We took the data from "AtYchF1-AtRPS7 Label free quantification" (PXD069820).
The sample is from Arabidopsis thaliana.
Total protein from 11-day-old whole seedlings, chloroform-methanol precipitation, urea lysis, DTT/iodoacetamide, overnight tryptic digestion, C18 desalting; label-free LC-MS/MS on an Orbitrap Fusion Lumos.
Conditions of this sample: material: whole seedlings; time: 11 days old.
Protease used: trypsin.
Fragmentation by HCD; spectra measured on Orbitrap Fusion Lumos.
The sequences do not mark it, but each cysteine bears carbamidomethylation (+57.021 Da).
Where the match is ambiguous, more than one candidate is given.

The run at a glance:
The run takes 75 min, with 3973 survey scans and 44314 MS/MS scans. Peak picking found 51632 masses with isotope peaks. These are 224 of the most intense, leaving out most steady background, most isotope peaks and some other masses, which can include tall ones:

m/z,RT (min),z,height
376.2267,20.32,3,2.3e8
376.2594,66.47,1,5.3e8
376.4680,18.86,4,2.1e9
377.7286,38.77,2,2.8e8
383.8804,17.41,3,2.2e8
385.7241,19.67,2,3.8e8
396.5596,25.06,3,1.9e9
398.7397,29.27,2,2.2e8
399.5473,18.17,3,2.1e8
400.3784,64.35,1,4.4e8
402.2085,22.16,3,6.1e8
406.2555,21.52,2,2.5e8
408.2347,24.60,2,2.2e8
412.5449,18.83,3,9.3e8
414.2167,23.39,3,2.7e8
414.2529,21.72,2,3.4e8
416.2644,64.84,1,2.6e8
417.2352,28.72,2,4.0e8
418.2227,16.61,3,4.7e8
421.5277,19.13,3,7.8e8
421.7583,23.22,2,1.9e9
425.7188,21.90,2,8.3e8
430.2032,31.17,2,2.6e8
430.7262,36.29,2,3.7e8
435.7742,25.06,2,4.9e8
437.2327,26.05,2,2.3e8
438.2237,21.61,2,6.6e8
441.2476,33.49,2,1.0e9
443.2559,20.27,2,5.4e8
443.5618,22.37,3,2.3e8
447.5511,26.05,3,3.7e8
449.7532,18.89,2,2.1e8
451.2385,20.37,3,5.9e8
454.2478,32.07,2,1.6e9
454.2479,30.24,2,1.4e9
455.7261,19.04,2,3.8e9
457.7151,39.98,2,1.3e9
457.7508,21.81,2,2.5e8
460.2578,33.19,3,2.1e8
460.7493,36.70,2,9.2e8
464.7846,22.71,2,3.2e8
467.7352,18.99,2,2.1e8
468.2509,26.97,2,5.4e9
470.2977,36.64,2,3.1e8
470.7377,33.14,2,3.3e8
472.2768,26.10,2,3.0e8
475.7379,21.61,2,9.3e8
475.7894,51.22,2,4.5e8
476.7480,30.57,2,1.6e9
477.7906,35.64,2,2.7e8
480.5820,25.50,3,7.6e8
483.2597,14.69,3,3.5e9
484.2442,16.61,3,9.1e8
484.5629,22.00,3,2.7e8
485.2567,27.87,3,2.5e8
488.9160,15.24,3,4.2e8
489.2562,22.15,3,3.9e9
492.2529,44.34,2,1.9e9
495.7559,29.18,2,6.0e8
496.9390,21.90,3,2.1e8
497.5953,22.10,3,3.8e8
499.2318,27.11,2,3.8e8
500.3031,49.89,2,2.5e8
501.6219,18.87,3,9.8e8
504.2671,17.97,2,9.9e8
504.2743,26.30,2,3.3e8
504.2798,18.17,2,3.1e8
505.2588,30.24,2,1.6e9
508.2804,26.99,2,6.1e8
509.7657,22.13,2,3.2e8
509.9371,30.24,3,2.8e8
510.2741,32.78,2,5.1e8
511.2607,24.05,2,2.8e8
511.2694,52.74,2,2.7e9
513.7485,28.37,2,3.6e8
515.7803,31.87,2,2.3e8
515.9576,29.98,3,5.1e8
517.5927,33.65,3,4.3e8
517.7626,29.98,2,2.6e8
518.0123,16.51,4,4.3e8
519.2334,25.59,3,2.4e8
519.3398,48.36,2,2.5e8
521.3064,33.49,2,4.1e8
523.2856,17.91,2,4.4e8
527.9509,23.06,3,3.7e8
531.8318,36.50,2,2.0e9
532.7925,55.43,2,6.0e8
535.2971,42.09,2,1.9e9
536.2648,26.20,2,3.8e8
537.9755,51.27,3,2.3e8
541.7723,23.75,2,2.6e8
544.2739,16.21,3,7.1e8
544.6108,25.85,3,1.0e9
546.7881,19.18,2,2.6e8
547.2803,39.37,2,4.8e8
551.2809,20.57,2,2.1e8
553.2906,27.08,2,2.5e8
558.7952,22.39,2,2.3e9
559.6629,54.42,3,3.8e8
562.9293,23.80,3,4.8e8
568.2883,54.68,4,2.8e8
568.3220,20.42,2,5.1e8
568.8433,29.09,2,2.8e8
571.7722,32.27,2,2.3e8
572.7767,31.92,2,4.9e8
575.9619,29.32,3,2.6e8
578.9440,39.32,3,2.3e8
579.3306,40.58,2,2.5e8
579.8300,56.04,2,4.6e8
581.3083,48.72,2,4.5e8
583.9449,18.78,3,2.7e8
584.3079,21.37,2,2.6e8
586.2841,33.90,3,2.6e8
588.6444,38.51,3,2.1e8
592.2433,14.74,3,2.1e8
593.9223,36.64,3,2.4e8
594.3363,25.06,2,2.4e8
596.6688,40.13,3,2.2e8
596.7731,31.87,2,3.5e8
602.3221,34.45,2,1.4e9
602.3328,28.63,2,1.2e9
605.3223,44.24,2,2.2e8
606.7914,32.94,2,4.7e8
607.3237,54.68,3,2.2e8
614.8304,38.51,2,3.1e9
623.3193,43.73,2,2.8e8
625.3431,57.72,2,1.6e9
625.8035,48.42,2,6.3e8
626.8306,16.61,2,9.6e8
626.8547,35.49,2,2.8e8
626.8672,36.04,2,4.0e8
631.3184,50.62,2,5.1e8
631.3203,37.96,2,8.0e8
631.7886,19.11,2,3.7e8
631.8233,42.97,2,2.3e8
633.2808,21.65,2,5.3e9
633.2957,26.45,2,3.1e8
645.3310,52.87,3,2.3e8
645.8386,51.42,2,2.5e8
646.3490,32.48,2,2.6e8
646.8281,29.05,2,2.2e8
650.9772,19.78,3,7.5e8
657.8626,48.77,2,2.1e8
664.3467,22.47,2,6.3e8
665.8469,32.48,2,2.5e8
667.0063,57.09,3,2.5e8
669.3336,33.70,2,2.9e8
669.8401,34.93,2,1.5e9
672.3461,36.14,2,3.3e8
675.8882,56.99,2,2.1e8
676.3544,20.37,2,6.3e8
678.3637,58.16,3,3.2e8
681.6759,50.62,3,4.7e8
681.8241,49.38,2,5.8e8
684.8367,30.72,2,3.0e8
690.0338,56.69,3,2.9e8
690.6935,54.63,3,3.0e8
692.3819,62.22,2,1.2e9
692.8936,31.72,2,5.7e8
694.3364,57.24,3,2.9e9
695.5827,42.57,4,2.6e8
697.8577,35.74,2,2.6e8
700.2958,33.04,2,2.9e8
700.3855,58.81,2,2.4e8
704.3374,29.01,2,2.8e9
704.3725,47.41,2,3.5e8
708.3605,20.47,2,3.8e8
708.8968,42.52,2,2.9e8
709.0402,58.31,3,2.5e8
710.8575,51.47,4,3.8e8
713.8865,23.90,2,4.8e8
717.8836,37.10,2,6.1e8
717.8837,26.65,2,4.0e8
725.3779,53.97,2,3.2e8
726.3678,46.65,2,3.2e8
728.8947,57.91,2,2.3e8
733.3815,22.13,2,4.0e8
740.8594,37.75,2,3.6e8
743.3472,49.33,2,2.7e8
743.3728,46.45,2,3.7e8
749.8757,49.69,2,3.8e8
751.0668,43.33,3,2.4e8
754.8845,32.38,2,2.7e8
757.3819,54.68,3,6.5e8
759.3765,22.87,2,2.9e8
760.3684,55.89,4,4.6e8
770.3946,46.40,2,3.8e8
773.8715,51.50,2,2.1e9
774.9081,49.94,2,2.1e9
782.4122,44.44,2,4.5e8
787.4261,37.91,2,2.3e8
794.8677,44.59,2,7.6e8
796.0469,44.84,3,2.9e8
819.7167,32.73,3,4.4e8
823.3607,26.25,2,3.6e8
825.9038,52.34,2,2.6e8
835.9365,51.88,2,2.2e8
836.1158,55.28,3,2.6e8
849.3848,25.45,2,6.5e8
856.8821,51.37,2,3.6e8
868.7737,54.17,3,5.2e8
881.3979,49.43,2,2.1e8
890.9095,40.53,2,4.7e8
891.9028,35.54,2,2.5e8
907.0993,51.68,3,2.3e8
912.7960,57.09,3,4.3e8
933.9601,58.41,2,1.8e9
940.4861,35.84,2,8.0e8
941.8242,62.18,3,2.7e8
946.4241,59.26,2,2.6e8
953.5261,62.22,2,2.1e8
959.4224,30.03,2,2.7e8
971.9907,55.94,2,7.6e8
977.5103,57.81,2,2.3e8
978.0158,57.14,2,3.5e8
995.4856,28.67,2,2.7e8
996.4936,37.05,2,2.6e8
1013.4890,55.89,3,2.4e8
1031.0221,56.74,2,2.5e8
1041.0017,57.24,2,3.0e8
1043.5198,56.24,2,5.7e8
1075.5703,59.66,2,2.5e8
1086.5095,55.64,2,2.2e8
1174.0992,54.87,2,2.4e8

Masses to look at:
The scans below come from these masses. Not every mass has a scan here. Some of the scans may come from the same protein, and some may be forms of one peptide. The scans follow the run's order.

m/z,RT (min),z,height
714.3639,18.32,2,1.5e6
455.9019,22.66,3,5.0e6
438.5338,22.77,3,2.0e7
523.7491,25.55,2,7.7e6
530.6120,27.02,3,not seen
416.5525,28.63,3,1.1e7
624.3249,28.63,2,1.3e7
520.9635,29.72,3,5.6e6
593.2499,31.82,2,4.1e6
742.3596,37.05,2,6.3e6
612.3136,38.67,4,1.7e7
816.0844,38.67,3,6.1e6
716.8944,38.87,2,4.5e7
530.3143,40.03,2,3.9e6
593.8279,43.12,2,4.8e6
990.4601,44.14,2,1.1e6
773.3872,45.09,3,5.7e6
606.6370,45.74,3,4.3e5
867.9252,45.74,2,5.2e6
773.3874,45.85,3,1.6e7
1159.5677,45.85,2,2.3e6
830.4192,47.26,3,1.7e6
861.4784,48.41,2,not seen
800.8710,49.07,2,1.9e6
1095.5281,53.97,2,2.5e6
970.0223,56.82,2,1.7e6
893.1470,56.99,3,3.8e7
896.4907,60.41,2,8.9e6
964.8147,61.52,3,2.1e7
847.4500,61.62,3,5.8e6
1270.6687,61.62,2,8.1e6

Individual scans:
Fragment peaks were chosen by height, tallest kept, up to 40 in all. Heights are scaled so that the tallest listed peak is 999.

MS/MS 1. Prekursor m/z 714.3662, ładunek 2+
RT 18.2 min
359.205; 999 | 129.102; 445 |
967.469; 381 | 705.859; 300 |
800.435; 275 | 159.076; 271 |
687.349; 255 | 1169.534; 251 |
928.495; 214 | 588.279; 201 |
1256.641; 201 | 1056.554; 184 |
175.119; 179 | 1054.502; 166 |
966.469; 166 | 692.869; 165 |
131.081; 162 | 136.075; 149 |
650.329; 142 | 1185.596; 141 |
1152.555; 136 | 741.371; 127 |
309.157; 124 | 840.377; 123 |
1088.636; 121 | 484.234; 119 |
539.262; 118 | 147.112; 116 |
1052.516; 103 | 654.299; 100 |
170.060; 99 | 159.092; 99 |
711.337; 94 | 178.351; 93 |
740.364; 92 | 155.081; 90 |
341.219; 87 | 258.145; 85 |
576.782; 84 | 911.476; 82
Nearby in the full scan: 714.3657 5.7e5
Assigned peaks:
- 175.119: y1
- 359.205: y3
- 588.279: y5
- 687.349: y6
- 800.435: y7
- 928.495: y8
- 1056.554: y9
- 1185.596: y10
- 1256.641: y11
- 911.476: y8-NH3
- 1052.516: b9-NH3
- 705.859: precursor-NH3++
- 341.219: internal QLV
Possible peptides:
#1 [Carbamyl]-KAEQQLVNDPSR (80%)
#2 K[Carbamyl]AEQQLVNDPSR (5%)
Positional isomers that this scan does not fully resolve.
From: Aspartate aminotransferase, cytoplasmic isozyme 1 (ASP2, P46645)

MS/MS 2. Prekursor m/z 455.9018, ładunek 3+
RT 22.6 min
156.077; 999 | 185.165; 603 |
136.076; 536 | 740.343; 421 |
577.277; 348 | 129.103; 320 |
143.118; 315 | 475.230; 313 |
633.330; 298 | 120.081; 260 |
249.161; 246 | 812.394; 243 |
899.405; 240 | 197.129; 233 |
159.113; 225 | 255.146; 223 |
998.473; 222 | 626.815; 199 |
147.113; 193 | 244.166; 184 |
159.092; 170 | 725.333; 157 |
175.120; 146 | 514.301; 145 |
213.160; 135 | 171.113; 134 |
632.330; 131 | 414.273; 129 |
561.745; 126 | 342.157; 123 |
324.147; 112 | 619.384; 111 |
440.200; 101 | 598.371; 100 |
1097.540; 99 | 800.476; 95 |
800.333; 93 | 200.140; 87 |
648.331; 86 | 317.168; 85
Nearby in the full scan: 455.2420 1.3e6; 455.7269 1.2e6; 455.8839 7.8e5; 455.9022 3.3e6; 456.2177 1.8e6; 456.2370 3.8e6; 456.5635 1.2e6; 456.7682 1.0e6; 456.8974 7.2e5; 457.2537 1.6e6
Assigned peaks:
- 156.077: y1
- 255.146: y2
- 812.394: y8
- 475.230: y9++
- 577.277: y11++
- 626.815: y12++
- 213.160: b2
- 185.165: a2
- 342.157: internal GFH
- 120.081: immonium F
Possible peptides:
#1 IVGFHGQASDVVH (99%)
From: Jacalin-related lectin 22 (JAL22, O80950) (or a close relative)

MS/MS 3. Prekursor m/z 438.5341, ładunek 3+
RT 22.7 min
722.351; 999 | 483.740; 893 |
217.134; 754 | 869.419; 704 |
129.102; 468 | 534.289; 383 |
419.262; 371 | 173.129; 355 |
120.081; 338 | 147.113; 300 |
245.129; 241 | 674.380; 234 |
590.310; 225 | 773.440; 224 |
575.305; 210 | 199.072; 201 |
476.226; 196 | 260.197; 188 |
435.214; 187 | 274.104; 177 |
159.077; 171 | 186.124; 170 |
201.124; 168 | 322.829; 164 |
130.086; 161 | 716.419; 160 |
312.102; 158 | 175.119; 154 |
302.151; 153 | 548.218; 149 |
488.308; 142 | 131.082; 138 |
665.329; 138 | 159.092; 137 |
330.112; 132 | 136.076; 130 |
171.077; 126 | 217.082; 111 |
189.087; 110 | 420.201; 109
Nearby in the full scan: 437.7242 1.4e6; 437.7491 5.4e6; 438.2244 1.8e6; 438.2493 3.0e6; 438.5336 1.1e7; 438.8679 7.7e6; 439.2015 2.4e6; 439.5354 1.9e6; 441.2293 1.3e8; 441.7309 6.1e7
Assigned peaks:
- 147.113: y1
- 419.262: y4
- 534.289: y5
- 665.329: y6
- 722.351: y7
- 869.419: y8
- 435.214: y8++
- 483.740: y9++
- 322.829: y9+++
- 217.082: b2
- 129.102: y1-H2O
- 130.086: y1-NH3
- 199.072: b2-H2O
- 330.112: b3-H2O
- 189.087: a2
- 186.124: internal GK
- 217.134: internal PF-CO
- 245.129: internal PF
- 302.151: internal PFG
- 548.218: internal PFGMD
- 120.081: immonium F
Possible peptides:
#1 ESMPFGMDSGKK (99%)
From: Jacalin-related lectin 22 (JAL22, O80950)

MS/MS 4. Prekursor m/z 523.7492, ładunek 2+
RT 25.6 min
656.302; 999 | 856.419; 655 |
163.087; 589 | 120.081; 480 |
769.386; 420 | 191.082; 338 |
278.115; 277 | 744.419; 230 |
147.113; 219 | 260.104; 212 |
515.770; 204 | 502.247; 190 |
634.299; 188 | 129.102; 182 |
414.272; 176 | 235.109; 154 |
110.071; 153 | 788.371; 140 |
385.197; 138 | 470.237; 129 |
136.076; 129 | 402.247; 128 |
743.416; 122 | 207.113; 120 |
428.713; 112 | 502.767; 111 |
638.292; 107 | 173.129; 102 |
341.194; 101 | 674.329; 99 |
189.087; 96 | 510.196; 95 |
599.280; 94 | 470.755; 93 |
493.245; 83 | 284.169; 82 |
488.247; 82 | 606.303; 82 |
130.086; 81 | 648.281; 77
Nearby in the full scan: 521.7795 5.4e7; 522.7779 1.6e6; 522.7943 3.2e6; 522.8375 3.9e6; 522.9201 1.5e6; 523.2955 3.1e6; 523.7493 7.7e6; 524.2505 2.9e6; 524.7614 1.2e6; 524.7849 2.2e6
Assigned peaks:
- 147.113: y1
- 284.169: y2
- 341.194: y3
- 470.237: y4
- 599.280: y5
- 656.302: y6
- 769.386: y7
- 385.197: y7++
- 856.419: y8
- 428.713: y8++
- 191.082: b1
- 278.115: b2
- 129.102: y1-H2O
- 130.086: y1-NH3
- 638.292: y6-H2O
- 260.104: b2-H2O
- 163.087: a1
- 110.071: immonium H
- 120.081: immonium F
Possible peptides:
#1 [Carbamyl]-FSLGEEGHK (85%)
#2 another sequence or form (15%)
From: Jacalin-related lectin 22 (JAL22, O80950)

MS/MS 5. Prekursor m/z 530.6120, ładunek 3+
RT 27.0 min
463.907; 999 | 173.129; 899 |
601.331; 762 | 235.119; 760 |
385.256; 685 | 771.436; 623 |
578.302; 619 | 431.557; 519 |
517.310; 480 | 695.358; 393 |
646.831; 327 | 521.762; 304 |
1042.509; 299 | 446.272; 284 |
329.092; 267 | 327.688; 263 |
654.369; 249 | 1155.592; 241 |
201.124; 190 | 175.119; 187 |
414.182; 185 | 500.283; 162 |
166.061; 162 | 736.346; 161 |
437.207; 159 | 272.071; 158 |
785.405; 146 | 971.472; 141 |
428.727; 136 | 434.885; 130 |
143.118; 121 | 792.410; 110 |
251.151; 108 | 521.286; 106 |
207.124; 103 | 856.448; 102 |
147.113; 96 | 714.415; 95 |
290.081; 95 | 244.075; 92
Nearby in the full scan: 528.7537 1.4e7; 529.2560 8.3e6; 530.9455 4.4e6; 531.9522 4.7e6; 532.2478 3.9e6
Assigned peaks:
- 175.119: y1
- 446.272: y4
- 517.310: y5
- 654.369: y6
- 327.688: y6++
- 785.405: y7
- 856.448: y8
- 428.727: y8++
- 971.472: y9
- 1042.509: y10
- 521.762: y10++
- 1155.592: y11
- 578.302: y11++
- 646.831: y12++
- 431.557: y12+++
- 695.358: y13++
- 463.907: y13+++
- 201.124: b2
- 500.283: y5-NH3
- 173.129: a2
- 207.124: internal PH-CO
- 235.119: internal PH
- 251.151: internal HL
Possible peptides:
#1 TVPHLADAMHAAVTR (99%)
From: Aspartate aminotransferase, cytoplasmic isozyme 1 (ASP2, P46645)
Another precursor seems to contribute: ECGITDPLR (2+), giving b2 290.081, y3 385.256, y5 601.331, y6 714.415, y7 771.436

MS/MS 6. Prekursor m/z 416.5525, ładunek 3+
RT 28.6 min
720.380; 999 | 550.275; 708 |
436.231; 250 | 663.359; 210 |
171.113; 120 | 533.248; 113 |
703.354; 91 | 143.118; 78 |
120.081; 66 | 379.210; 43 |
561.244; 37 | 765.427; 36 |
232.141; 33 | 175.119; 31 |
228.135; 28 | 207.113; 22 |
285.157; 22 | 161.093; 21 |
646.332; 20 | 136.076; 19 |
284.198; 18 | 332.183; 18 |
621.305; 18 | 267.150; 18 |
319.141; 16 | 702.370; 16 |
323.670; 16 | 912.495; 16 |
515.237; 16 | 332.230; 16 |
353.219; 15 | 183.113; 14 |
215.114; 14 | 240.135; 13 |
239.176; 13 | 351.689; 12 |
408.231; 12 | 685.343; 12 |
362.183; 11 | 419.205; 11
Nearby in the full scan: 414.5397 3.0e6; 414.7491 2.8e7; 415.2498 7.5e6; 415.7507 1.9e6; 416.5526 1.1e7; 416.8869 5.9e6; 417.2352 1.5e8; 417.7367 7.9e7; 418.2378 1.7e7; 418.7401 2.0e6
Assigned peaks:
- 332.230: y3
- 765.427: y7
- 912.495: y8
- 161.093: a2
- 120.081: immonium F
- 136.076: immonium Y
Possible peptides:
#1 TSFFGYNVGKK (90%)
From: Jacalin-related lectin 22 (JAL22, O80950)

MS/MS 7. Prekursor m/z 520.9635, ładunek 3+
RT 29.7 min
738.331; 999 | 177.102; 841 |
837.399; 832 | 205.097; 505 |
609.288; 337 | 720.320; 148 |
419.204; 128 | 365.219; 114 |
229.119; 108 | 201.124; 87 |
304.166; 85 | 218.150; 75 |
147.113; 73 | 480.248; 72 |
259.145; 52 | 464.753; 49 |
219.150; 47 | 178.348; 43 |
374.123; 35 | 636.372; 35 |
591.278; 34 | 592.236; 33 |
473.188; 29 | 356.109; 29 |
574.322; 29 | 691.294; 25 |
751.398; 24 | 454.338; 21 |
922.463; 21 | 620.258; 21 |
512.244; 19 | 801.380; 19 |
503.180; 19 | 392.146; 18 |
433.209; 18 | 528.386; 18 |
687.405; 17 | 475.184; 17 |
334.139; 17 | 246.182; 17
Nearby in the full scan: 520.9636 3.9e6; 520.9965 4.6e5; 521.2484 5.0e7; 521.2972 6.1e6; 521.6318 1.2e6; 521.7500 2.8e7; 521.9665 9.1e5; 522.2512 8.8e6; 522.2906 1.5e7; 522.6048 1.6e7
Assigned peaks:
- 147.113: y1
- 246.182: y2
- 636.372: y6
- 751.398: y7
- 922.463: y9
- 454.338: b4
Possible peptides:
#1 KILVGQGNDGVSFVK (90%)
From: Jacalin-related lectin 22 (JAL22, O80950)
Another precursor seems to contribute: GFVEEDFAK (2+), giving b2 205.097, y2 218.150, b3 304.166, y3 365.219, b4 433.209, y4 480.248, y5 609.288, y6 738.331, y7 837.399

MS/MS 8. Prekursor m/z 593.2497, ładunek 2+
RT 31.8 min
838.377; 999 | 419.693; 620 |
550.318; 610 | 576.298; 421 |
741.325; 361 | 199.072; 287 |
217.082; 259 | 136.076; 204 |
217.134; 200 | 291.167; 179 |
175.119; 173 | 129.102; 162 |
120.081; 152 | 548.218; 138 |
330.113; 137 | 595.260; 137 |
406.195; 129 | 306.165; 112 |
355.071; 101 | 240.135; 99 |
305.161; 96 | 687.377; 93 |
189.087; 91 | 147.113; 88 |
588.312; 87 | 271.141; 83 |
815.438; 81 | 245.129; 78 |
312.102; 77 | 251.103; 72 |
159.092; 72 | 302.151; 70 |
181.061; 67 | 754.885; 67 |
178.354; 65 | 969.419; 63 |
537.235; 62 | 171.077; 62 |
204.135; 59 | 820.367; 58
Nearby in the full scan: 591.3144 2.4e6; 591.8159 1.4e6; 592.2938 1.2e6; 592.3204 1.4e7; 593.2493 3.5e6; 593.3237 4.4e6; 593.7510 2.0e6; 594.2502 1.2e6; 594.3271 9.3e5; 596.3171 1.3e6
Compared with scan 3, this peptide measures about 128.10 Da lighter. Recurring here: that scan's b2 and y1. Moved by the same mass, divided by the ion's charge: that scan's y4 to 291.167 (y3 here), y5 to 406.195 (y4 here), y6 to 537.235 (y5 here), y8 to 741.325 (y7 here), y9++ to 419.693 (y8++ here).
Assigned peaks:
- 147.113: y1
- 204.135: y2
- 291.167: y3
- 406.195: y4
- 537.235: y5
- 741.325: y7
- 838.377: y8
- 419.693: y8++
- 969.419: y9
- 217.082: b2
- 129.102: y1-H2O
- 820.367: y8-H2O
- 199.072: b2-H2O
- 330.113: b3-H2O
- 189.087: a2
- 217.134: internal PF-CO
- 245.129: internal PF
- 302.151: internal PFG
- 548.218: internal PFGMD
- 120.081: immonium F
Possible peptides:
#1 ESMPFGMDSGK (99%)
From: Jacalin-related lectin 22 (JAL22, O80950)

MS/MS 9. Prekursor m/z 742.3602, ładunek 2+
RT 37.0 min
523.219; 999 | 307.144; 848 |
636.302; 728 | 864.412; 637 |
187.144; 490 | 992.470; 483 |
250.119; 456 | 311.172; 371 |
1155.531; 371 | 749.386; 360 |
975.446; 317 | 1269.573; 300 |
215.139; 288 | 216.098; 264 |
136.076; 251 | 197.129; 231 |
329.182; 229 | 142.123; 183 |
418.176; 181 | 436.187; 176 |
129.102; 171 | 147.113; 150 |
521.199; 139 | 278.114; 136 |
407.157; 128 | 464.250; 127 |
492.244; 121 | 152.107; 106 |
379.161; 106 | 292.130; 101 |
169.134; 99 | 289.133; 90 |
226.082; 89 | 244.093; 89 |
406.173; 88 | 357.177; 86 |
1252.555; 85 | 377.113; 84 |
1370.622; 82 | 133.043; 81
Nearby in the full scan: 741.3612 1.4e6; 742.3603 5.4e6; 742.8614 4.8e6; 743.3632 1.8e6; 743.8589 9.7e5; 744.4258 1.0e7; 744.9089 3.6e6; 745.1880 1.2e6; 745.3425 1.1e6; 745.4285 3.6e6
Assigned peaks:
- 147.113: y1
- 307.144: y2
- 436.187: y3
- 523.219: y4
- 636.302: y5
- 749.386: y6
- 864.412: y7
- 992.470: y8
- 1155.531: y9
- 1269.573: y10
- 1370.622: y11
- 215.139: b2
- 329.182: b3
- 492.244: b4
- 129.102: y1-H2O
- 289.133: y2-H2O
- 418.176: y3-H2O
- 975.446: y8-NH3
- 1252.555: y10-NH3
- 197.129: b2-H2O
- 311.172: b3-H2O
- 187.144: a2
- 464.250: a4
- 216.098: internal TN
- 244.093: internal QD
- 250.119: internal NY-CO
- 278.114: internal NY
- 292.130: internal YQ
- 357.177: internal QDI
- 377.113: internal SEC
- 379.161: internal TNY
- 406.173: internal NYQ
- 407.157: internal YQD
- 521.199: internal NYQD
- 133.043: immonium C(cam)
- 136.076: immonium Y
Possible peptides:
#1 LTNYQDILSECK (99%)
From: Uncharacterized GPI-anchored protein At5g19230-like domain-containing protein (AXX17_At1g49350, A0A178WIR6)

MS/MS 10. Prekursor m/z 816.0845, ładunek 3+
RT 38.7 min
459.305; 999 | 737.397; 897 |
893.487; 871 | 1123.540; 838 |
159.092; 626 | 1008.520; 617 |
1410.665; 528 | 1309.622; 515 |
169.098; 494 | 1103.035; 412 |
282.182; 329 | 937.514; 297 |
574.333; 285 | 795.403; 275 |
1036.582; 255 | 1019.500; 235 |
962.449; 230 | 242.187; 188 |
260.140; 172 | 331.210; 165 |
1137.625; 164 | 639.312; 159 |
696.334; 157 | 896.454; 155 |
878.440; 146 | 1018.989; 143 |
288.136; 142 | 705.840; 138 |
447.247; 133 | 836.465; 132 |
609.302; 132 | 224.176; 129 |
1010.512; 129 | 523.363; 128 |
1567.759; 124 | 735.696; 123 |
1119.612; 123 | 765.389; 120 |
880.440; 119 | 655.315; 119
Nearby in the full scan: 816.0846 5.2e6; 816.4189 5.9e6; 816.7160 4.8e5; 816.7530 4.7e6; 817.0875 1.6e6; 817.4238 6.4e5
Assigned peaks:
- 459.305: y4
- 574.333: y5
- 737.397: y6
- 836.465: y7
- 893.487: y8
- 447.247: y8++
- 1008.520: y9
- 1123.540: y10
- 1309.622: y11
- 655.315: y11++
- 1410.665: y12
- 705.840: y12++
- 962.449: y18++
- 1018.989: y19++
- 1103.035: y21++
- 735.696: y21+++
- 242.187: b2
- 523.363: b5
- 937.514: b10
- 1036.582: b11
- 1137.625: b12
- 224.176: b2-H2O
- 282.182: b6-NH3++
- 1119.612: b12-H2O
- 169.098: internal PA
- 260.140: internal TW-CO
- 288.136: internal TW
- 159.092: immonium W
Possible peptides:
#1 KLPAIGGNEGVTWDDGVYDGVRK (99%)
From: Jacalin-related lectin 22 (JAL22, O80950)

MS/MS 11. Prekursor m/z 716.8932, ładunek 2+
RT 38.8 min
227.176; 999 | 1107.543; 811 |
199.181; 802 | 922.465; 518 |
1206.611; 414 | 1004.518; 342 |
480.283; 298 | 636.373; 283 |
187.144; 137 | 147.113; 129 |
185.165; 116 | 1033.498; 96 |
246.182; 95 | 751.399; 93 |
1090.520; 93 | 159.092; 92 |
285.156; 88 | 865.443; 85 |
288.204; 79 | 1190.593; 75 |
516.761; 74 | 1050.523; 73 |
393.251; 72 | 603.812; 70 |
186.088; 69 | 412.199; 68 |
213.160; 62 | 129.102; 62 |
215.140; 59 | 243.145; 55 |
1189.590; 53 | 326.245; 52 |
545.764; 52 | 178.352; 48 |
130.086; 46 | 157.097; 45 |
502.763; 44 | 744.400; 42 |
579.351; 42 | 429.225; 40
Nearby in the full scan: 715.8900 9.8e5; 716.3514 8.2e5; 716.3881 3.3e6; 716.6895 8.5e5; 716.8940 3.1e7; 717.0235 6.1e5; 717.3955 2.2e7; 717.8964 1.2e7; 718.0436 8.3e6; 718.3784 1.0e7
Compared with scan 7, this peptide measures about 128.10 Da lighter. The peaks in common include that scan's y1, y2, y6, y7 and y9. Moved by the same mass: that scan's b4 to 326.245 (b3 here).
Assigned peaks:
- 147.113: y1
- 246.182: y2
- 393.251: y3
- 480.283: y4
- 579.351: y5
- 636.373: y6
- 751.399: y7
- 865.443: y8
- 922.465: y9
- 1050.523: y10
- 1107.543: y11
- 1206.611: y12
- 603.812: y12++
- 227.176: b2
- 326.245: b3
- 129.102: y1-H2O
- 130.086: y1-NH3
- 1033.498: y10-NH3
- 516.761: y10-H2O++
- 1090.520: y11-NH3
- 545.764: y11-NH3++
- 1189.590: y12-NH3
- 199.181: a2
- 157.097: internal VG
- 185.165: internal LV-CO
- 186.088: internal GQ
- 213.160: internal LV
- 285.156: internal VGQ
- 1190.593: y12-NH3 M+1
Possible peptides:
#1 ILVGQGNDGVSFVK (99%)
From: Jacalin-related lectin 22 (JAL22, O80950)

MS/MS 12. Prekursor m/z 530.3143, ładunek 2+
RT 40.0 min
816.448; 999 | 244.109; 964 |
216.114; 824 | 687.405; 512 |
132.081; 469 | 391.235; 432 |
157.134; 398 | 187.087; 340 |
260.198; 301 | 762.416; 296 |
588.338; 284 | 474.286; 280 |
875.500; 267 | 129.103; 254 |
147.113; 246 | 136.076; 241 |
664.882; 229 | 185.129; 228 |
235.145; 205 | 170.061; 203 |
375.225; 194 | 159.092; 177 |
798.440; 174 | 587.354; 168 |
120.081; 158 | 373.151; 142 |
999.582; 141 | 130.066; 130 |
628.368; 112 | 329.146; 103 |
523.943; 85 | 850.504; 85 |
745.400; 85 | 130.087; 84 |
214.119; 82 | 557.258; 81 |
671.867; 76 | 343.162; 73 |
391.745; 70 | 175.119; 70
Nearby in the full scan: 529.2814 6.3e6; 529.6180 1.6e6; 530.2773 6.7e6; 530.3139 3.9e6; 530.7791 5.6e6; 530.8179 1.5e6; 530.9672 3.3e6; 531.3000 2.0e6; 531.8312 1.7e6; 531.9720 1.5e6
Assigned peaks:
- 147.113: y1
- 391.235: y3
- 762.416: y7
- 875.500: y8
- 185.129: b2
- 129.103: y1-H2O
- 130.087: y1-NH3
- 157.134: a2
- 120.081: immonium F
Possible peptides:
#1 AIIGNSIPFK (90%)
From: Inosine triphosphate pyrophosphatase (At4g13720, Q8L968)
Another precursor seems to contribute: GWEVNVDLK (2+), giving b2 244.109, y2 260.198, b3 373.151, y3 375.225, y5 588.338, y6 687.405, y7 816.448

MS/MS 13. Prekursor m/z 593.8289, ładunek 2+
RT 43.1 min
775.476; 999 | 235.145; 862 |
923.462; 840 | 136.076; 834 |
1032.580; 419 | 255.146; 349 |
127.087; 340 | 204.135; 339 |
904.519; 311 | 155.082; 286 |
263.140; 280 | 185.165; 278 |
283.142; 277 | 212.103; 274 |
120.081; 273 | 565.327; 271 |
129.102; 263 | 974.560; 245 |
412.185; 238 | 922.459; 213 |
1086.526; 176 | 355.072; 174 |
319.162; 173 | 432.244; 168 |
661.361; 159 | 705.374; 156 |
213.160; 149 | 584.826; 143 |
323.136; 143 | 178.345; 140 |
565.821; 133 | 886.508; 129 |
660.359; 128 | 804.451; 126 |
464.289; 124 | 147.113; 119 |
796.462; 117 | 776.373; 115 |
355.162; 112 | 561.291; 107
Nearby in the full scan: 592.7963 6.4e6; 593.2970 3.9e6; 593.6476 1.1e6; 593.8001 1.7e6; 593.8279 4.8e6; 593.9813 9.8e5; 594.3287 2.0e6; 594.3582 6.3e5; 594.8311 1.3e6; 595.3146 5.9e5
Assigned peaks:
- 147.113: y1
- 204.135: y2
- 464.289: y4
- 775.476: y7
- 904.519: y8
- 1032.580: y10
- 155.082: b2
- 212.103: b3
- 283.142: b4
- 412.185: b5
- 129.102: y1-H2O
- 886.508: y8-H2O
- 127.087: a2
- 255.146: a4
- 584.826: precursor-H2O++
- 355.162: internal PGAE
- 120.081: immonium F
Possible peptides:
#1 GPGAEPLTFLGK (99%)
From: Inosine triphosphate pyrophosphatase (At4g13720, Q8L968)
Another precursor seems to contribute: VYFDVEIDGK (2+), giving b2 263.140, y3 319.162, y4 432.244, y5 561.291, y6 660.359, y8 922.459

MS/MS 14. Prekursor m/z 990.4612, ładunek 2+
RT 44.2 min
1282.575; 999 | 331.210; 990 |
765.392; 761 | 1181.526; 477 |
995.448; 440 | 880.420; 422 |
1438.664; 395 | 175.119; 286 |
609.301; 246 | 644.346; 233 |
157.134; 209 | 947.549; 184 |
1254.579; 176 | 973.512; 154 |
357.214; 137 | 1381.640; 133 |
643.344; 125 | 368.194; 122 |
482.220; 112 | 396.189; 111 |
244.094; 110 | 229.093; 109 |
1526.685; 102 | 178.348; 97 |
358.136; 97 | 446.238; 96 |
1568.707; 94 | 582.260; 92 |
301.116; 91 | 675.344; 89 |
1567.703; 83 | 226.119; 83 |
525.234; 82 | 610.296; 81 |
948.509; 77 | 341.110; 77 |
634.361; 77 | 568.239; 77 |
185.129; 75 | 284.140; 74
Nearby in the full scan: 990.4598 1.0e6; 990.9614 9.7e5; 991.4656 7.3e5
Assigned peaks:
- 175.119: y1
- 331.210: y3
- 446.238: y4
- 609.301: y5
- 765.392: y7
- 880.420: y8
- 995.448: y9
- 1181.526: y10
- 1282.575: y11
- 1381.640: y12
- 1438.664: y13
- 1567.703: y14
- 185.129: b2
- 396.189: b5-NH3
- 525.234: b6-NH3
- 157.134: a2
- 229.093: internal GGN
- 244.094: internal NE
- 301.116: internal GNE
- 358.136: internal GGNE
- 1568.707: y14 M+1
Possible peptides:
#1 AIGGNEGVTWDDGVYDGVR (99%)
From: Jacalin-related lectin 22 (JAL22, O80950)

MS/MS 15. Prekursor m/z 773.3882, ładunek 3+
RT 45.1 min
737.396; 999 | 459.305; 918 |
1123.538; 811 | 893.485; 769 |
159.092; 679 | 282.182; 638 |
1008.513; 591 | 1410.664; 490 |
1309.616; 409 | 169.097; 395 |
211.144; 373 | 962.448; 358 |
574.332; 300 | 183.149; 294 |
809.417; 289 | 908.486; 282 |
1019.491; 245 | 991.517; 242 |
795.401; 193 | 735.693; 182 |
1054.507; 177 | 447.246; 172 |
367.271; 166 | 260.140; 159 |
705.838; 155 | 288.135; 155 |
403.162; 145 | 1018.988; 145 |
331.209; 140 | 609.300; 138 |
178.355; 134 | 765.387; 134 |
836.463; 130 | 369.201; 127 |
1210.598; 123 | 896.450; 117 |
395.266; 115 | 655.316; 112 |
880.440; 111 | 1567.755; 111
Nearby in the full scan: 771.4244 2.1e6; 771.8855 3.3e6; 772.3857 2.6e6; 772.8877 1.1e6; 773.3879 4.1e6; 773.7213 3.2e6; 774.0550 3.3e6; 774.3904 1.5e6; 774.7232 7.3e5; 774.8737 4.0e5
Relative to scan 10, the neutral mass is about 128.09 Da lighter. Shared peaks include that scan's y10, y11, y11++, y12, y12++, y18++, y19++ and y21+++. Moved by the same mass: that scan's b5 to 395.266 (b4 here), b10 to 809.417 (b9 here), b11 to 908.486 (b10 here).
Assigned peaks:
- 459.305: y4
- 574.332: y5
- 737.396: y6
- 369.201: y6++
- 836.463: y7
- 893.485: y8
- 447.246: y8++
- 1008.513: y9
- 1123.538: y10
- 1309.616: y11
- 655.316: y11++
- 1410.664: y12
- 705.838: y12++
- 962.448: y18++
- 1018.988: y19++
- 1054.507: y20++
- 735.693: y21+++
- 211.144: b2
- 282.182: b3
- 395.266: b4
- 809.417: b9
- 908.486: b10
- 991.517: b11-H2O
- 183.149: a2
- 367.271: a4
- 169.097: internal PA
- 260.140: internal TW-CO
- 288.135: internal TW
- 403.162: internal TWD
- 159.092: immonium W
- 1019.491: y19++ M+1
Possible peptides:
#1 LPAIGGNEGVTWDDGVYDGVRK (99%)
From: Jacalin-related lectin 22 (JAL22, O80950)

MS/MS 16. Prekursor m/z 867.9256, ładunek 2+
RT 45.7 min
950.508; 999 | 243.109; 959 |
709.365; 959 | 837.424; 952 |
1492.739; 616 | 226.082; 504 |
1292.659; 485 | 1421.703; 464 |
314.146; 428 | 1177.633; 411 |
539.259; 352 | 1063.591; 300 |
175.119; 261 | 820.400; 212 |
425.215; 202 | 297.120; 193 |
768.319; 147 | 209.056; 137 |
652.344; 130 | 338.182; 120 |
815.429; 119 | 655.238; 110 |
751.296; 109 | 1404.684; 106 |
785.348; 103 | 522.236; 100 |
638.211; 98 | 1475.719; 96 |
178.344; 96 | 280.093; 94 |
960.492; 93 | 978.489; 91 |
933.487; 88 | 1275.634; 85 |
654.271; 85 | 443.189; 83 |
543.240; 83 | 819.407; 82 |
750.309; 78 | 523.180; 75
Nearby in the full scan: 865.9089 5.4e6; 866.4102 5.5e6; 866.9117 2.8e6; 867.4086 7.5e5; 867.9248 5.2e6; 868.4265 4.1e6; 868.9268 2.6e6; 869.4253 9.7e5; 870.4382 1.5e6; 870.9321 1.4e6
Assigned peaks:
- 175.119: y1
- 338.182: y2
- 425.215: y3
- 539.259: y4
- 652.344: y5
- 709.365: y6
- 837.424: y7
- 950.508: y8
- 1063.591: y9
- 1177.633: y10
- 1292.659: y11
- 1421.703: y12
- 1492.739: y13
- 243.109: b2
- 314.146: b3
- 443.189: b4
- 785.348: b7
- 522.236: y4-NH3
- 819.407: y7-H2O
- 820.400: y7-NH3
- 933.487: y8-NH3
- 1275.634: y11-NH3
- 1404.684: y12-NH3
- 1475.719: y13-NH3
- 226.082: b2-NH3
- 297.120: b3-NH3
- 655.238: b6-NH3
- 768.319: b7-NH3
Possible peptides:
#1 NQAEDNLLQGLNSYR (99%)
From: Uncharacterized GPI-anchored protein At5g19230-like domain-containing protein (AXX17_At1g49350, A0A178WIR6)

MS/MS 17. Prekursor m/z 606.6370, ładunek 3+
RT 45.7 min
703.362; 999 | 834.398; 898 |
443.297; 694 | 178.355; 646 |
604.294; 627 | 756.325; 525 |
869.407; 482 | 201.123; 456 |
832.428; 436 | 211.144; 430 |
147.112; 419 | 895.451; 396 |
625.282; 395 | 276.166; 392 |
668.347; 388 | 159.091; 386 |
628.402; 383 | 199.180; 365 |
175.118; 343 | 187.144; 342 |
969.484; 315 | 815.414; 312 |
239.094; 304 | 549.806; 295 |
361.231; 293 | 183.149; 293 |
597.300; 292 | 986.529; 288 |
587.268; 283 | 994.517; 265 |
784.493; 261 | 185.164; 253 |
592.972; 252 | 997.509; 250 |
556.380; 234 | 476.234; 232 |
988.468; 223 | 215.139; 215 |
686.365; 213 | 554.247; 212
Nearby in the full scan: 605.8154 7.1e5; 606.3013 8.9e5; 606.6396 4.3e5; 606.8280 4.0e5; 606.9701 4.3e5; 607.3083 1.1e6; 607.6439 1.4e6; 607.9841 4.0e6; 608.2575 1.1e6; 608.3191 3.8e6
Assigned peaks:
- 147.112: y1
- 554.247: y4
- 625.282: y5
- 756.325: y6
- 869.407: y7
- 703.362: b7-H2O
Possible peptides:
#1 LGHEGLNNLLMAYEDK as its M+1 isotope (90%)
From: Inosine triphosphate pyrophosphatase (At4g13720, Q8L968)

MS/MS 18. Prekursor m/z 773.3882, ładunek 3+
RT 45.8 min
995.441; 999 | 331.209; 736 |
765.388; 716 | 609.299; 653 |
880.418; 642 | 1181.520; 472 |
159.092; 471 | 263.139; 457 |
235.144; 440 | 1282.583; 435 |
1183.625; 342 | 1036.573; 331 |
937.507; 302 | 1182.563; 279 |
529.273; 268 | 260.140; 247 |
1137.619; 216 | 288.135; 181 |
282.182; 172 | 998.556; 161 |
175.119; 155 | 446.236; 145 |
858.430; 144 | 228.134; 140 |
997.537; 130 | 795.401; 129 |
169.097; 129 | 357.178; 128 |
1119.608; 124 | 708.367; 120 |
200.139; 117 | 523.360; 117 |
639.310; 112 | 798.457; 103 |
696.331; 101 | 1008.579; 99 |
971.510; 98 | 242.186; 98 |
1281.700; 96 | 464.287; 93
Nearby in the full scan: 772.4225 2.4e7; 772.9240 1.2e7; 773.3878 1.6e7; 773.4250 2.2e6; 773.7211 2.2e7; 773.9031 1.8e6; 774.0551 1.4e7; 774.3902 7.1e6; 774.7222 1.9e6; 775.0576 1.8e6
Against scan 10, this peptide measures about 128.09 Da lighter. Recurring here: scan 10's b2, b5, b10, b11 and b12. Shifted by that mass: that scan's y4 to 331.209 (y3 here), y5 to 446.236 (y4 here), y6 to 609.299 (y5 here), y7 to 708.367 (y6 here), y8 to 765.388 (y7 here).
Assigned peaks:
- 175.119: y1
- 331.209: y3
- 446.236: y4
- 609.299: y5
- 708.367: y6
- 765.388: y7
- 880.418: y8
- 995.441: y9
- 1181.520: y10
- 242.186: b2
- 523.360: b5
- 937.507: b10
- 1036.573: b11
- 1137.619: b12
- 282.182: b6-NH3++
- 1119.608: b12-H2O
- 1008.579: a11
- 169.097: internal PA
- 235.144: internal VY-CO
- 260.140: internal TW-CO
- 263.139: internal VY
- 288.135: internal TW
- 159.092: immonium W
Possible peptides:
#1 KLPAIGGNEGVTWDDGVYDGVR (99%)
From: Jacalin-related lectin 22 (JAL22, O80950)
Another precursor seems to contribute: NLEFALTVEPNNGK (2+), giving b2 228.134, b3 357.178, y5 529.273, y8 858.430, y9 971.510

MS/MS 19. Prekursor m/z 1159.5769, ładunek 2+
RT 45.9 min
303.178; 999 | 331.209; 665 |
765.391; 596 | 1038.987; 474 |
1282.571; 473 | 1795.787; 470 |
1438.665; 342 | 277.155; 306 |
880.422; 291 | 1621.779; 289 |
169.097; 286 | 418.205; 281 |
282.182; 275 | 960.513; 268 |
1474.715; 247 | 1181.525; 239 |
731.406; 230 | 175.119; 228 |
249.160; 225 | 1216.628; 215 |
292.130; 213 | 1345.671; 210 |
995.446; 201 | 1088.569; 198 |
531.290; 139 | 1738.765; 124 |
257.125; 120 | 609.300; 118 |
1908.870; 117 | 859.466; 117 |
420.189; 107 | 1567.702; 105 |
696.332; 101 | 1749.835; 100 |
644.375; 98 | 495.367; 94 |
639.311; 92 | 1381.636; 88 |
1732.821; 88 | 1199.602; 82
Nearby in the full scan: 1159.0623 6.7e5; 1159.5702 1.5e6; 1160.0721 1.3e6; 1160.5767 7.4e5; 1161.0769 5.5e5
The same neutral mass as scan 18, in a different charge state and at about the same time. The peaks in common include that scan's y1, y3, y5, y7, y8, y9 and y10.
Assigned peaks:
- 175.119: y1
- 331.209: y3
- 609.300: y5
- 765.391: y7
- 880.422: y8
- 995.446: y9
- 1181.525: y10
- 1282.571: y11
- 1381.636: y12
- 1438.665: y13
- 1567.702: y14
- 1738.765: y16
- 1795.787: y17
- 1908.870: y18
- 1038.987: y20++
- 169.097: internal PA
- 282.182: internal LPA
Possible peptides:
#1 KLPAIGGNEGVTWDDGVYDGVR (99%)
From: Jacalin-related lectin 22 (JAL22, O80950)
Another precursor seems to contribute: IYYQQFEEQQTQSLIDQR (2+), giving b2 277.155, y2 303.178, y3 418.205, y4 531.290, y5 644.375, b5 696.332, y6 731.406, y7 859.466, y8 960.513, y9 1088.569, y10 1216.628, y11 1345.671, y12 1474.715, y13 1621.779, y14 1749.835

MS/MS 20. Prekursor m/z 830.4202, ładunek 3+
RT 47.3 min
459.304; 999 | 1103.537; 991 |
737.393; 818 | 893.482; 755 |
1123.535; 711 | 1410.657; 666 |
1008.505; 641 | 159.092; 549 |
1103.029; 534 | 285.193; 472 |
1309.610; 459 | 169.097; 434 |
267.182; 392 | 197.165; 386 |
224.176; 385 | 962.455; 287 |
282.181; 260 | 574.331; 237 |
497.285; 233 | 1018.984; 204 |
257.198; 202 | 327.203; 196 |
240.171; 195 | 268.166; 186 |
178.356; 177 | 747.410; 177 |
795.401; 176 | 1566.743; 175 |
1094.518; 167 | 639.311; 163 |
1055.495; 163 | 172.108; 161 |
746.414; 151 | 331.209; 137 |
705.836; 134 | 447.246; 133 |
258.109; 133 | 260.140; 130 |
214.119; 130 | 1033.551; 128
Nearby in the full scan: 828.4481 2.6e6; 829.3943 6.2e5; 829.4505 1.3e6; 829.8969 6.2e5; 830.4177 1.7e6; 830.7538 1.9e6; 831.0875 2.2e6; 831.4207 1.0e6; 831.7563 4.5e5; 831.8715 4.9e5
Against scan 10, the neutral mass is about 43.01 Da heavier. The peaks in common include that scan's y9, y10, y11, y12, y12++, y18++, y19++ and y21++. Shifted by that mass: scan 10's b2 to 285.193.
Assigned peaks:
- 459.304: y4
- 574.331: y5
- 737.393: y6
- 893.482: y8
- 447.246: y8++
- 1008.505: y9
- 1123.535: y10
- 1309.610: y11
- 1410.657: y12
- 705.836: y12++
- 1566.743: y14
- 962.455: y18++
- 1018.984: y19++
- 1103.029: y21++
- 172.108: b1
- 285.193: b2
- 1094.518: y21-NH3++
- 267.182: b2-H2O
- 268.166: b2-NH3
- 257.198: a2
- 169.097: internal PA
- 282.181: internal LPA
- 159.092: immonium W
- 1103.537: y21++ M+1
Possible peptides:
#1 [Carbamyl]-KLPAIGGNEGVTWDDGVYDGVRK (90%)
From: Jacalin-related lectin 22 (JAL22, O80950)

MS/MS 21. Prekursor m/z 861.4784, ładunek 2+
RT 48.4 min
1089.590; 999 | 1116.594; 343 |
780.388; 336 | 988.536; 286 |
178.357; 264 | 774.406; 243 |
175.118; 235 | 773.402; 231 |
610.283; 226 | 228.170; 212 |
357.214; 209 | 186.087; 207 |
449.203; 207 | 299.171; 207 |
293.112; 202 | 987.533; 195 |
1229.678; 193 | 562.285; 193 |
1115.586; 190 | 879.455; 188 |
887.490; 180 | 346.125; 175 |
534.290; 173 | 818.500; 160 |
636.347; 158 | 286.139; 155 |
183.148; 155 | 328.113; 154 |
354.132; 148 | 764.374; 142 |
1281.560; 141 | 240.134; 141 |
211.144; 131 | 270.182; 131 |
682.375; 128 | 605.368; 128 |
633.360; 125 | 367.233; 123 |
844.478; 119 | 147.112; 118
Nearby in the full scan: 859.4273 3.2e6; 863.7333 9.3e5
Assigned peaks:
- 147.112: y1
- 610.283: y5
- 780.388: y7
- 879.455: y8
- 1089.590: y10
- 228.170: b2
- 357.214: b3
- 633.360: b5
- 211.144: b2-NH3
- 605.368: a5
- 270.182: internal IVG
- 367.233: internal PIVG
- 534.290: internal KEYI
Possible peptides:
#1 VKEYIPIVGISDFNK (99%)
From: Aspartate aminotransferase, cytoplasmic isozyme 1 (ASP2, P46645)
Another precursor seems to contribute: ESEFLQTLHFNSLR (2+), giving y1 175.118, b3 346.125, y5 636.347, y6 773.402, y8 987.533

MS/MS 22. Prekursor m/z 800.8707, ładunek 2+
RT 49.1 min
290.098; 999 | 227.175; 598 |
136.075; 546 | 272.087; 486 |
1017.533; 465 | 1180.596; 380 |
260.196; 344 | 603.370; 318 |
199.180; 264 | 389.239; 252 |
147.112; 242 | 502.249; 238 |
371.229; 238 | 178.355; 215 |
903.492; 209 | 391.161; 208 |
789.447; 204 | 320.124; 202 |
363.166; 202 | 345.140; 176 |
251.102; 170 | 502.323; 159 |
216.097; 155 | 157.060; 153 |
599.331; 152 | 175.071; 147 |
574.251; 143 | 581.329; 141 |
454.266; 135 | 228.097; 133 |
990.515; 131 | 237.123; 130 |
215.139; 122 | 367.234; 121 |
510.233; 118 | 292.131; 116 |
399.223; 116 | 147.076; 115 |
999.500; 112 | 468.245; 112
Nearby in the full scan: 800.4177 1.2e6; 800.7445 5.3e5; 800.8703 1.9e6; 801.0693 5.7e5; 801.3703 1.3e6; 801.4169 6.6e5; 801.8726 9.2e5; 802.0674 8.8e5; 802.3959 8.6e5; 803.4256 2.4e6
Assigned peaks:
- 147.112: y1
- 260.196: y2
- 389.239: y3
- 502.323: y4
- 603.370: y5
- 789.447: y6
- 903.492: y7
- 1017.533: y8
- 1180.596: y9
- 175.071: b2
- 290.098: b3
- 371.229: y3-H2O
- 157.060: b2-H2O
- 272.087: b3-H2O
- 147.076: a2
- 215.139: internal TI
- 136.075: immonium Y
Possible peptides:
#1 SSDMYNNWTIELK (99%)
From: Aspartate aminotransferase, cytoplasmic isozyme 1 (ASP2, P46645)

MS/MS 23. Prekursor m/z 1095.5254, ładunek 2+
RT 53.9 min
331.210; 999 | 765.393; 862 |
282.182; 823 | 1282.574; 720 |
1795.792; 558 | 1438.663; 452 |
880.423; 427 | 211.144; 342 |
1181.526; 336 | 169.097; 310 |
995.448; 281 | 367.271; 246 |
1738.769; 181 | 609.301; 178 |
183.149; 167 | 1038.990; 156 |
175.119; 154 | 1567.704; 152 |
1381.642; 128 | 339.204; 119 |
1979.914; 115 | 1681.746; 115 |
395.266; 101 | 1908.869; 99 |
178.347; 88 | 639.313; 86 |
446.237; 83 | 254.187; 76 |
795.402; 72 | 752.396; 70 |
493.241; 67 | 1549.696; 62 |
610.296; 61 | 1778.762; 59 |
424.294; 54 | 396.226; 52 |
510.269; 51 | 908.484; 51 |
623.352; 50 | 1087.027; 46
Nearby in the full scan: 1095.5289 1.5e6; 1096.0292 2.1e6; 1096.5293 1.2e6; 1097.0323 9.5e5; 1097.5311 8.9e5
Compared with scan 19, the neutral mass is about 128.10 Da lighter. The peaks in common include that scan's y11, y12, y13, y14, y16, y17, y18 and y20++.
Assigned peaks:
- 175.119: y1
- 331.210: y3
- 446.237: y4
- 609.301: y5
- 765.393: y7
- 880.423: y8
- 995.448: y9
- 1181.526: y10
- 1282.574: y11
- 1381.642: y12
- 1438.663: y13
- 1567.704: y14
- 1681.746: y15
- 1738.769: y16
- 1795.792: y17
- 1908.869: y18
- 1979.914: y19
- 1038.990: y20++
- 211.144: b2
- 282.182: b3
- 395.266: b4
- 623.352: b7
- 752.396: b8
- 908.484: b10
- 1549.696: y14-H2O
- 1778.762: y17-NH3
- 183.149: a2
- 254.187: a3
- 367.271: a4
- 169.097: internal PA
- 339.204: internal PAIG
- 396.226: internal PAIGG
- 510.269: internal PAIGGN
Possible peptides:
#1 LPAIGGNEGVTWDDGVYDGVR (99%)
From: Jacalin-related lectin 22 (JAL22, O80950)

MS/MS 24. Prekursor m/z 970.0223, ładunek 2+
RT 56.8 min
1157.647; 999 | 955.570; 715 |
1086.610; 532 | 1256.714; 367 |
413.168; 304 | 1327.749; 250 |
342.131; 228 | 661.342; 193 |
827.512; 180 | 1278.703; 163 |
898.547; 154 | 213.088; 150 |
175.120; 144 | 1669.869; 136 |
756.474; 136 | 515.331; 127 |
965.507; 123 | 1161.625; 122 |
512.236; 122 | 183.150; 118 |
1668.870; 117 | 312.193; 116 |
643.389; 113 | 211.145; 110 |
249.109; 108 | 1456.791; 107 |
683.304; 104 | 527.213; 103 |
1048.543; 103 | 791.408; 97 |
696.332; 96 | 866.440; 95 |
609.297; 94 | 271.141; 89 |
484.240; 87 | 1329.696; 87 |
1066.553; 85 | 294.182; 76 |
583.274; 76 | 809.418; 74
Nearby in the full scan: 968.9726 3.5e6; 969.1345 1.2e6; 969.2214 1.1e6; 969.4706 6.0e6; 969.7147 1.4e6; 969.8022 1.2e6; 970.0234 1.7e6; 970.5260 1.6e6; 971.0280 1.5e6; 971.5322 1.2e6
Assigned peaks:
- 249.109: y2
- 661.342: y6
- 609.297: b6
- 696.332: b7
- 809.418: b8
- 866.440: b9
- 965.507: b10
- 1066.553: b11
- 1278.703: b13
- 791.408: b8-H2O
- 1048.543: b11-H2O
- 1161.625: b12-H2O
Possible peptides:
#1 ASDVVHSIGVTIVPITTTE (90%)
From: Jacalin-related lectin 22 (JAL22, O80950)

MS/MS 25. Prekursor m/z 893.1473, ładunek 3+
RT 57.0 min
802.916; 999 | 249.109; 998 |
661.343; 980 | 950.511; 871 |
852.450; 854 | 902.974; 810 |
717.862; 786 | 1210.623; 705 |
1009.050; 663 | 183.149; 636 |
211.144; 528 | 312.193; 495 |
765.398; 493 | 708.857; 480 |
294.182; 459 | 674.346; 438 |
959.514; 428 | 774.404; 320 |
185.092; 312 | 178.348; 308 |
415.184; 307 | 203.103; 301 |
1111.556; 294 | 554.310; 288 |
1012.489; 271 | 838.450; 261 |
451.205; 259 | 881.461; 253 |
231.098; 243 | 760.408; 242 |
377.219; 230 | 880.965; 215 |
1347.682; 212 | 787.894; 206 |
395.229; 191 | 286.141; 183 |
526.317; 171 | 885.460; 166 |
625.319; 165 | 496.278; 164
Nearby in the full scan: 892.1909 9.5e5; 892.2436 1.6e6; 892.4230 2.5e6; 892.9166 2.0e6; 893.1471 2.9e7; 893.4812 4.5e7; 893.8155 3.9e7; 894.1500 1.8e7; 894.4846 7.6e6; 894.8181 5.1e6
Compared with scan 24, this peptide measures about 738.39 Da heavier. Shared peaks include scan 24's y2 and y6. Moved by the same mass: scan 24's b6 to 1347.682 (b13 here).
Assigned peaks:
- 249.109: y2
- 451.205: y4
- 661.343: y6
- 760.408: y7
- 554.310: b5
- 1012.489: b10
- 1111.556: b11
- 1210.623: b12
- 1347.682: b13
- 674.346: b13++
- 717.862: b14++
- 774.404: b15++
- 802.916: b16++
- 852.450: b17++
- 902.974: b18++
- 959.514: b19++
- 1009.050: b20++
- 231.098: y2-H2O
- 708.857: b14-H2O++
- 765.398: b15-H2O++
- 950.511: b19-H2O++
- 526.317: a5
- 183.149: internal PI-CO
- 185.092: internal TT-H2O
- 203.103: internal TT
- 211.144: internal PI
- 294.182: internal PIT-H2O
- 312.193: internal PIT
Possible peptides:
#1 IVGFHGQASDVVHSIGVTIVPITTTE (99%)
From: Jacalin-related lectin 22 (JAL22, O80950)

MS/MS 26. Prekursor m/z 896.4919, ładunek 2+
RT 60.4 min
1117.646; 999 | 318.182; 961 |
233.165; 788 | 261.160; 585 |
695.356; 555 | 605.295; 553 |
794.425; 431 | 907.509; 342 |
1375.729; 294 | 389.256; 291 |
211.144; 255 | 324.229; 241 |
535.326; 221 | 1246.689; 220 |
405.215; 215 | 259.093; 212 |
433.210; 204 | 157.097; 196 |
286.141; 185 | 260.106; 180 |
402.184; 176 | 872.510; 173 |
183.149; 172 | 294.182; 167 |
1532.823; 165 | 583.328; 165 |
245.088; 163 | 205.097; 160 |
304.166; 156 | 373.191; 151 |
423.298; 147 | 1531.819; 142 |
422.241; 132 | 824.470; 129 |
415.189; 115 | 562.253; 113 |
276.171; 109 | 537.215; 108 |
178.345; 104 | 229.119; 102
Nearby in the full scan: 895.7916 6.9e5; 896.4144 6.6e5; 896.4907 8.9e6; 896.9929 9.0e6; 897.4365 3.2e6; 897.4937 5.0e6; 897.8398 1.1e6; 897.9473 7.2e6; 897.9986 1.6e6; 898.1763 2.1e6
Assigned peaks:
- 294.182: y2
- 422.241: y3
- 535.326: y4
- 695.356: y5
- 794.425: y6
- 907.509: y7
- 1117.646: y9
- 1246.689: y10
- 1375.729: y11
- 1531.819: y13
- 261.160: b2
- 318.182: b3
- 276.171: y2-H2O
- 405.215: y3-NH3
- 233.165: a2
- 157.097: internal GV
- 183.149: internal PI-CO
- 205.097: internal FG
- 211.144: internal PI
- 229.119: internal VE
- 259.093: internal EE
- 260.106: internal VC
- 286.141: internal GVE
- 304.166: internal FGV
- 324.229: internal PII
- 373.191: internal IVC
- 402.184: internal CLQ
- 423.298: internal PIIV
- 433.210: internal FGVE
- 583.328: internal PIIVC
- 1532.823: y13 M+1
Possible peptides:
#1 IFGVEEPIIVCLQFK (99%)
From: Jacalin-related lectin 22 (JAL22, O80950)

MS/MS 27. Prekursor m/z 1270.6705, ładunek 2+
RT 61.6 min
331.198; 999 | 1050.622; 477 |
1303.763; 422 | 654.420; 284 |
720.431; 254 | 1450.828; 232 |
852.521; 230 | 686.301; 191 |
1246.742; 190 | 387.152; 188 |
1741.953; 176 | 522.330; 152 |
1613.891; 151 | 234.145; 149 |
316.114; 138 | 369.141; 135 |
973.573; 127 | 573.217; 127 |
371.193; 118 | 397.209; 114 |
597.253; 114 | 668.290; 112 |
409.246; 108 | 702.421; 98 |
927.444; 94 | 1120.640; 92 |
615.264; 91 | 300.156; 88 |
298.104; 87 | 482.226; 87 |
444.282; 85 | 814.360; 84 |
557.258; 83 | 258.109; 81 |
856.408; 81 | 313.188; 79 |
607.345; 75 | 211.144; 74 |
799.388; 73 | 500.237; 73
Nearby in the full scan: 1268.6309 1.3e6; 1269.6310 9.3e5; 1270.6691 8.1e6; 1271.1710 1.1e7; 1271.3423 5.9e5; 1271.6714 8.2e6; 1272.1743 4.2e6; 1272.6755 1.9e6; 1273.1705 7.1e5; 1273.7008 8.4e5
Assigned peaks:
- 234.145: y2
- 331.198: y3
- 444.282: y4
- 654.420: y6
- 852.521: y8
- 1050.622: y10
- 1246.742: y12
- 1303.763: y13
- 1450.828: y14
- 1613.891: y15
- 1741.953: y17
- 316.114: b3
- 387.152: b4
- 500.237: b5
- 615.264: b6
- 686.301: b7
- 799.388: b8
- 856.408: b9
- 927.444: b10
- 313.188: y3-H2O
- 298.104: b3-H2O
- 369.141: b4-H2O
- 482.226: b5-H2O
- 597.253: b6-H2O
- 668.290: b7-H2O
- 211.144: internal PL
- 258.109: internal DAA
- 300.156: internal AID
- 371.193: internal DAAI
- 397.209: internal PTPT
- 409.246: internal PTPL
- 522.330: internal PTPLI
- 607.345: internal PTPTPL
Possible peptides:
#1 EDAAIDALGAYFGPVPTPTPLIPSK (99%)
From: Jacalin-related lectin 22 (JAL22, O80950)

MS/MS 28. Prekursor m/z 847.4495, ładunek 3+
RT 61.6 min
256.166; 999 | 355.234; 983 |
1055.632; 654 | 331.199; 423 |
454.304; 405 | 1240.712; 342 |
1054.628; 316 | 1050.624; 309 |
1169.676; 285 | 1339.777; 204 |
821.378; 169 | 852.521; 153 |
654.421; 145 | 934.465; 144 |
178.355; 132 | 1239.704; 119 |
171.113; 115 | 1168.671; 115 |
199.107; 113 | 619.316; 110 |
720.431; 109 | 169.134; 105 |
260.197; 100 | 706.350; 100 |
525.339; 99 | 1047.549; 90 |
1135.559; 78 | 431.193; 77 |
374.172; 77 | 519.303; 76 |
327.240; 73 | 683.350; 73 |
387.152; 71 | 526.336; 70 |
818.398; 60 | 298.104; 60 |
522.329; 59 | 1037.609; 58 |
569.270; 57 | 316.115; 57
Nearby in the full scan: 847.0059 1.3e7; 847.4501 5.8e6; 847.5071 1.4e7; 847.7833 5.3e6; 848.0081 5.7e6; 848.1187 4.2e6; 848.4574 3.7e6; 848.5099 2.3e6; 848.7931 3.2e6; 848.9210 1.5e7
The same neutral mass as scan 27, at another charge and at about the same time. The peaks in common include that scan's b3, b4, y3, y6, y8 and y10.
Assigned peaks:
- 331.199: y3
- 654.421: y6
- 852.521: y8
- 1050.624: y10
- 316.115: b3
- 387.152: b4
- 298.104: b3-H2O
Possible peptides:
#1 EDAAIDALGAYFGPVPTPTPLIPSK (90%)
From: Jacalin-related lectin 22 (JAL22, O80950)

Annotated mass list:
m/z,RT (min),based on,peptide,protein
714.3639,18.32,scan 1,[Carbamyl]-KAEQQLVNDPSR (site uncertain),ASP2
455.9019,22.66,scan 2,IVGFHGQASDVVH,JAL22 (or a close relative)
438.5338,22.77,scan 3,ESMPFGMDSGKK,JAL22
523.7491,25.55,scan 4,[Carbamyl]-FSLGEEGHK,JAL22
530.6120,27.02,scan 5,TVPHLADAMHAAVTR,ASP2
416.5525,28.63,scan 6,TSFFGYNVGKK,JAL22
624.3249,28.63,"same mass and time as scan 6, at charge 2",TSFFGYNVGKK,JAL22
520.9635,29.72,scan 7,KILVGQGNDGVSFVK,JAL22
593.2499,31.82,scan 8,ESMPFGMDSGK,JAL22
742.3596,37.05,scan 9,LTNYQDILSECK,Uncharacterized GPI-anchored protein At5g19230-like domain-containing protein (A0A178WIR6)
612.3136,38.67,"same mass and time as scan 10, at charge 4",KLPAIGGNEGVTWDDGVYDGVRK,JAL22
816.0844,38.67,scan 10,KLPAIGGNEGVTWDDGVYDGVRK,JAL22
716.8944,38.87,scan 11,ILVGQGNDGVSFVK,JAL22
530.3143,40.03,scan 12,AIIGNSIPFK,At4g13720
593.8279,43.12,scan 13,GPGAEPLTFLGK,At4g13720
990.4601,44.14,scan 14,AIGGNEGVTWDDGVYDGVR,JAL22
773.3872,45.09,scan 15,LPAIGGNEGVTWDDGVYDGVRK,JAL22
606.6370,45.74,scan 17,LGHEGLNNLLMAYEDK as its M+1 isotope,At4g13720
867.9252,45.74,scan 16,NQAEDNLLQGLNSYR,Uncharacterized GPI-anchored protein At5g19230-like domain-containing protein (A0A178WIR6)
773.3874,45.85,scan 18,KLPAIGGNEGVTWDDGVYDGVR,JAL22
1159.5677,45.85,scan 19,KLPAIGGNEGVTWDDGVYDGVR,JAL22
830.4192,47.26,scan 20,[Carbamyl]-KLPAIGGNEGVTWDDGVYDGVRK,JAL22
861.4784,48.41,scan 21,VKEYIPIVGISDFNK,ASP2
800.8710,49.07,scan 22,SSDMYNNWTIELK,ASP2
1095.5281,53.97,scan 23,LPAIGGNEGVTWDDGVYDGVR,JAL22
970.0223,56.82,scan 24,ASDVVHSIGVTIVPITTTE,JAL22
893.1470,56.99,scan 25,IVGFHGQASDVVHSIGVTIVPITTTE,JAL22
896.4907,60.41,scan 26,IFGVEEPIIVCLQFK,JAL22
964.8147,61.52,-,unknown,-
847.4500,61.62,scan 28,EDAAIDALGAYFGPVPTPTPLIPSK,JAL22
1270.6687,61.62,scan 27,EDAAIDALGAYFGPVPTPTPLIPSK,JAL22

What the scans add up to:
- Scans 1, 5, 21 and 22: 4 peptides of Aspartate aminotransferase, cytoplasmic isozyme 1 (ASP2, P46645). These scans cover residues 54-80, 305-317 and 389-403 of its 405 residues.
- Scans 2, 3, 4, 6, 7, 8, 10, 11, 14, 15, 18, 19, 20, 23, 24, 25, 26, 27 and 28: 16 peptides of Jacalin-related lectin 22 (JAL22, O80950). These scans cover residues 261-271, 288-349, 393-407 and 412-458 of its 458 residues. 1 of the peptides could also come from a close relative.
- Scans 9 and 16: 2 peptides of Uncharacterized GPI-anchored protein At5g19230-like domain-containing protein (AXX17_At1g49350, A0A178WIR6). These scans cover residues 29-43 and 91-102 of its 200 residues.
- Scans 12, 13 and 17: 3 peptides of Inosine triphosphate pyrophosphatase (At4g13720, Q8L968). These scans cover residues 31-40, 99-114 and 127-138 of its 206 residues.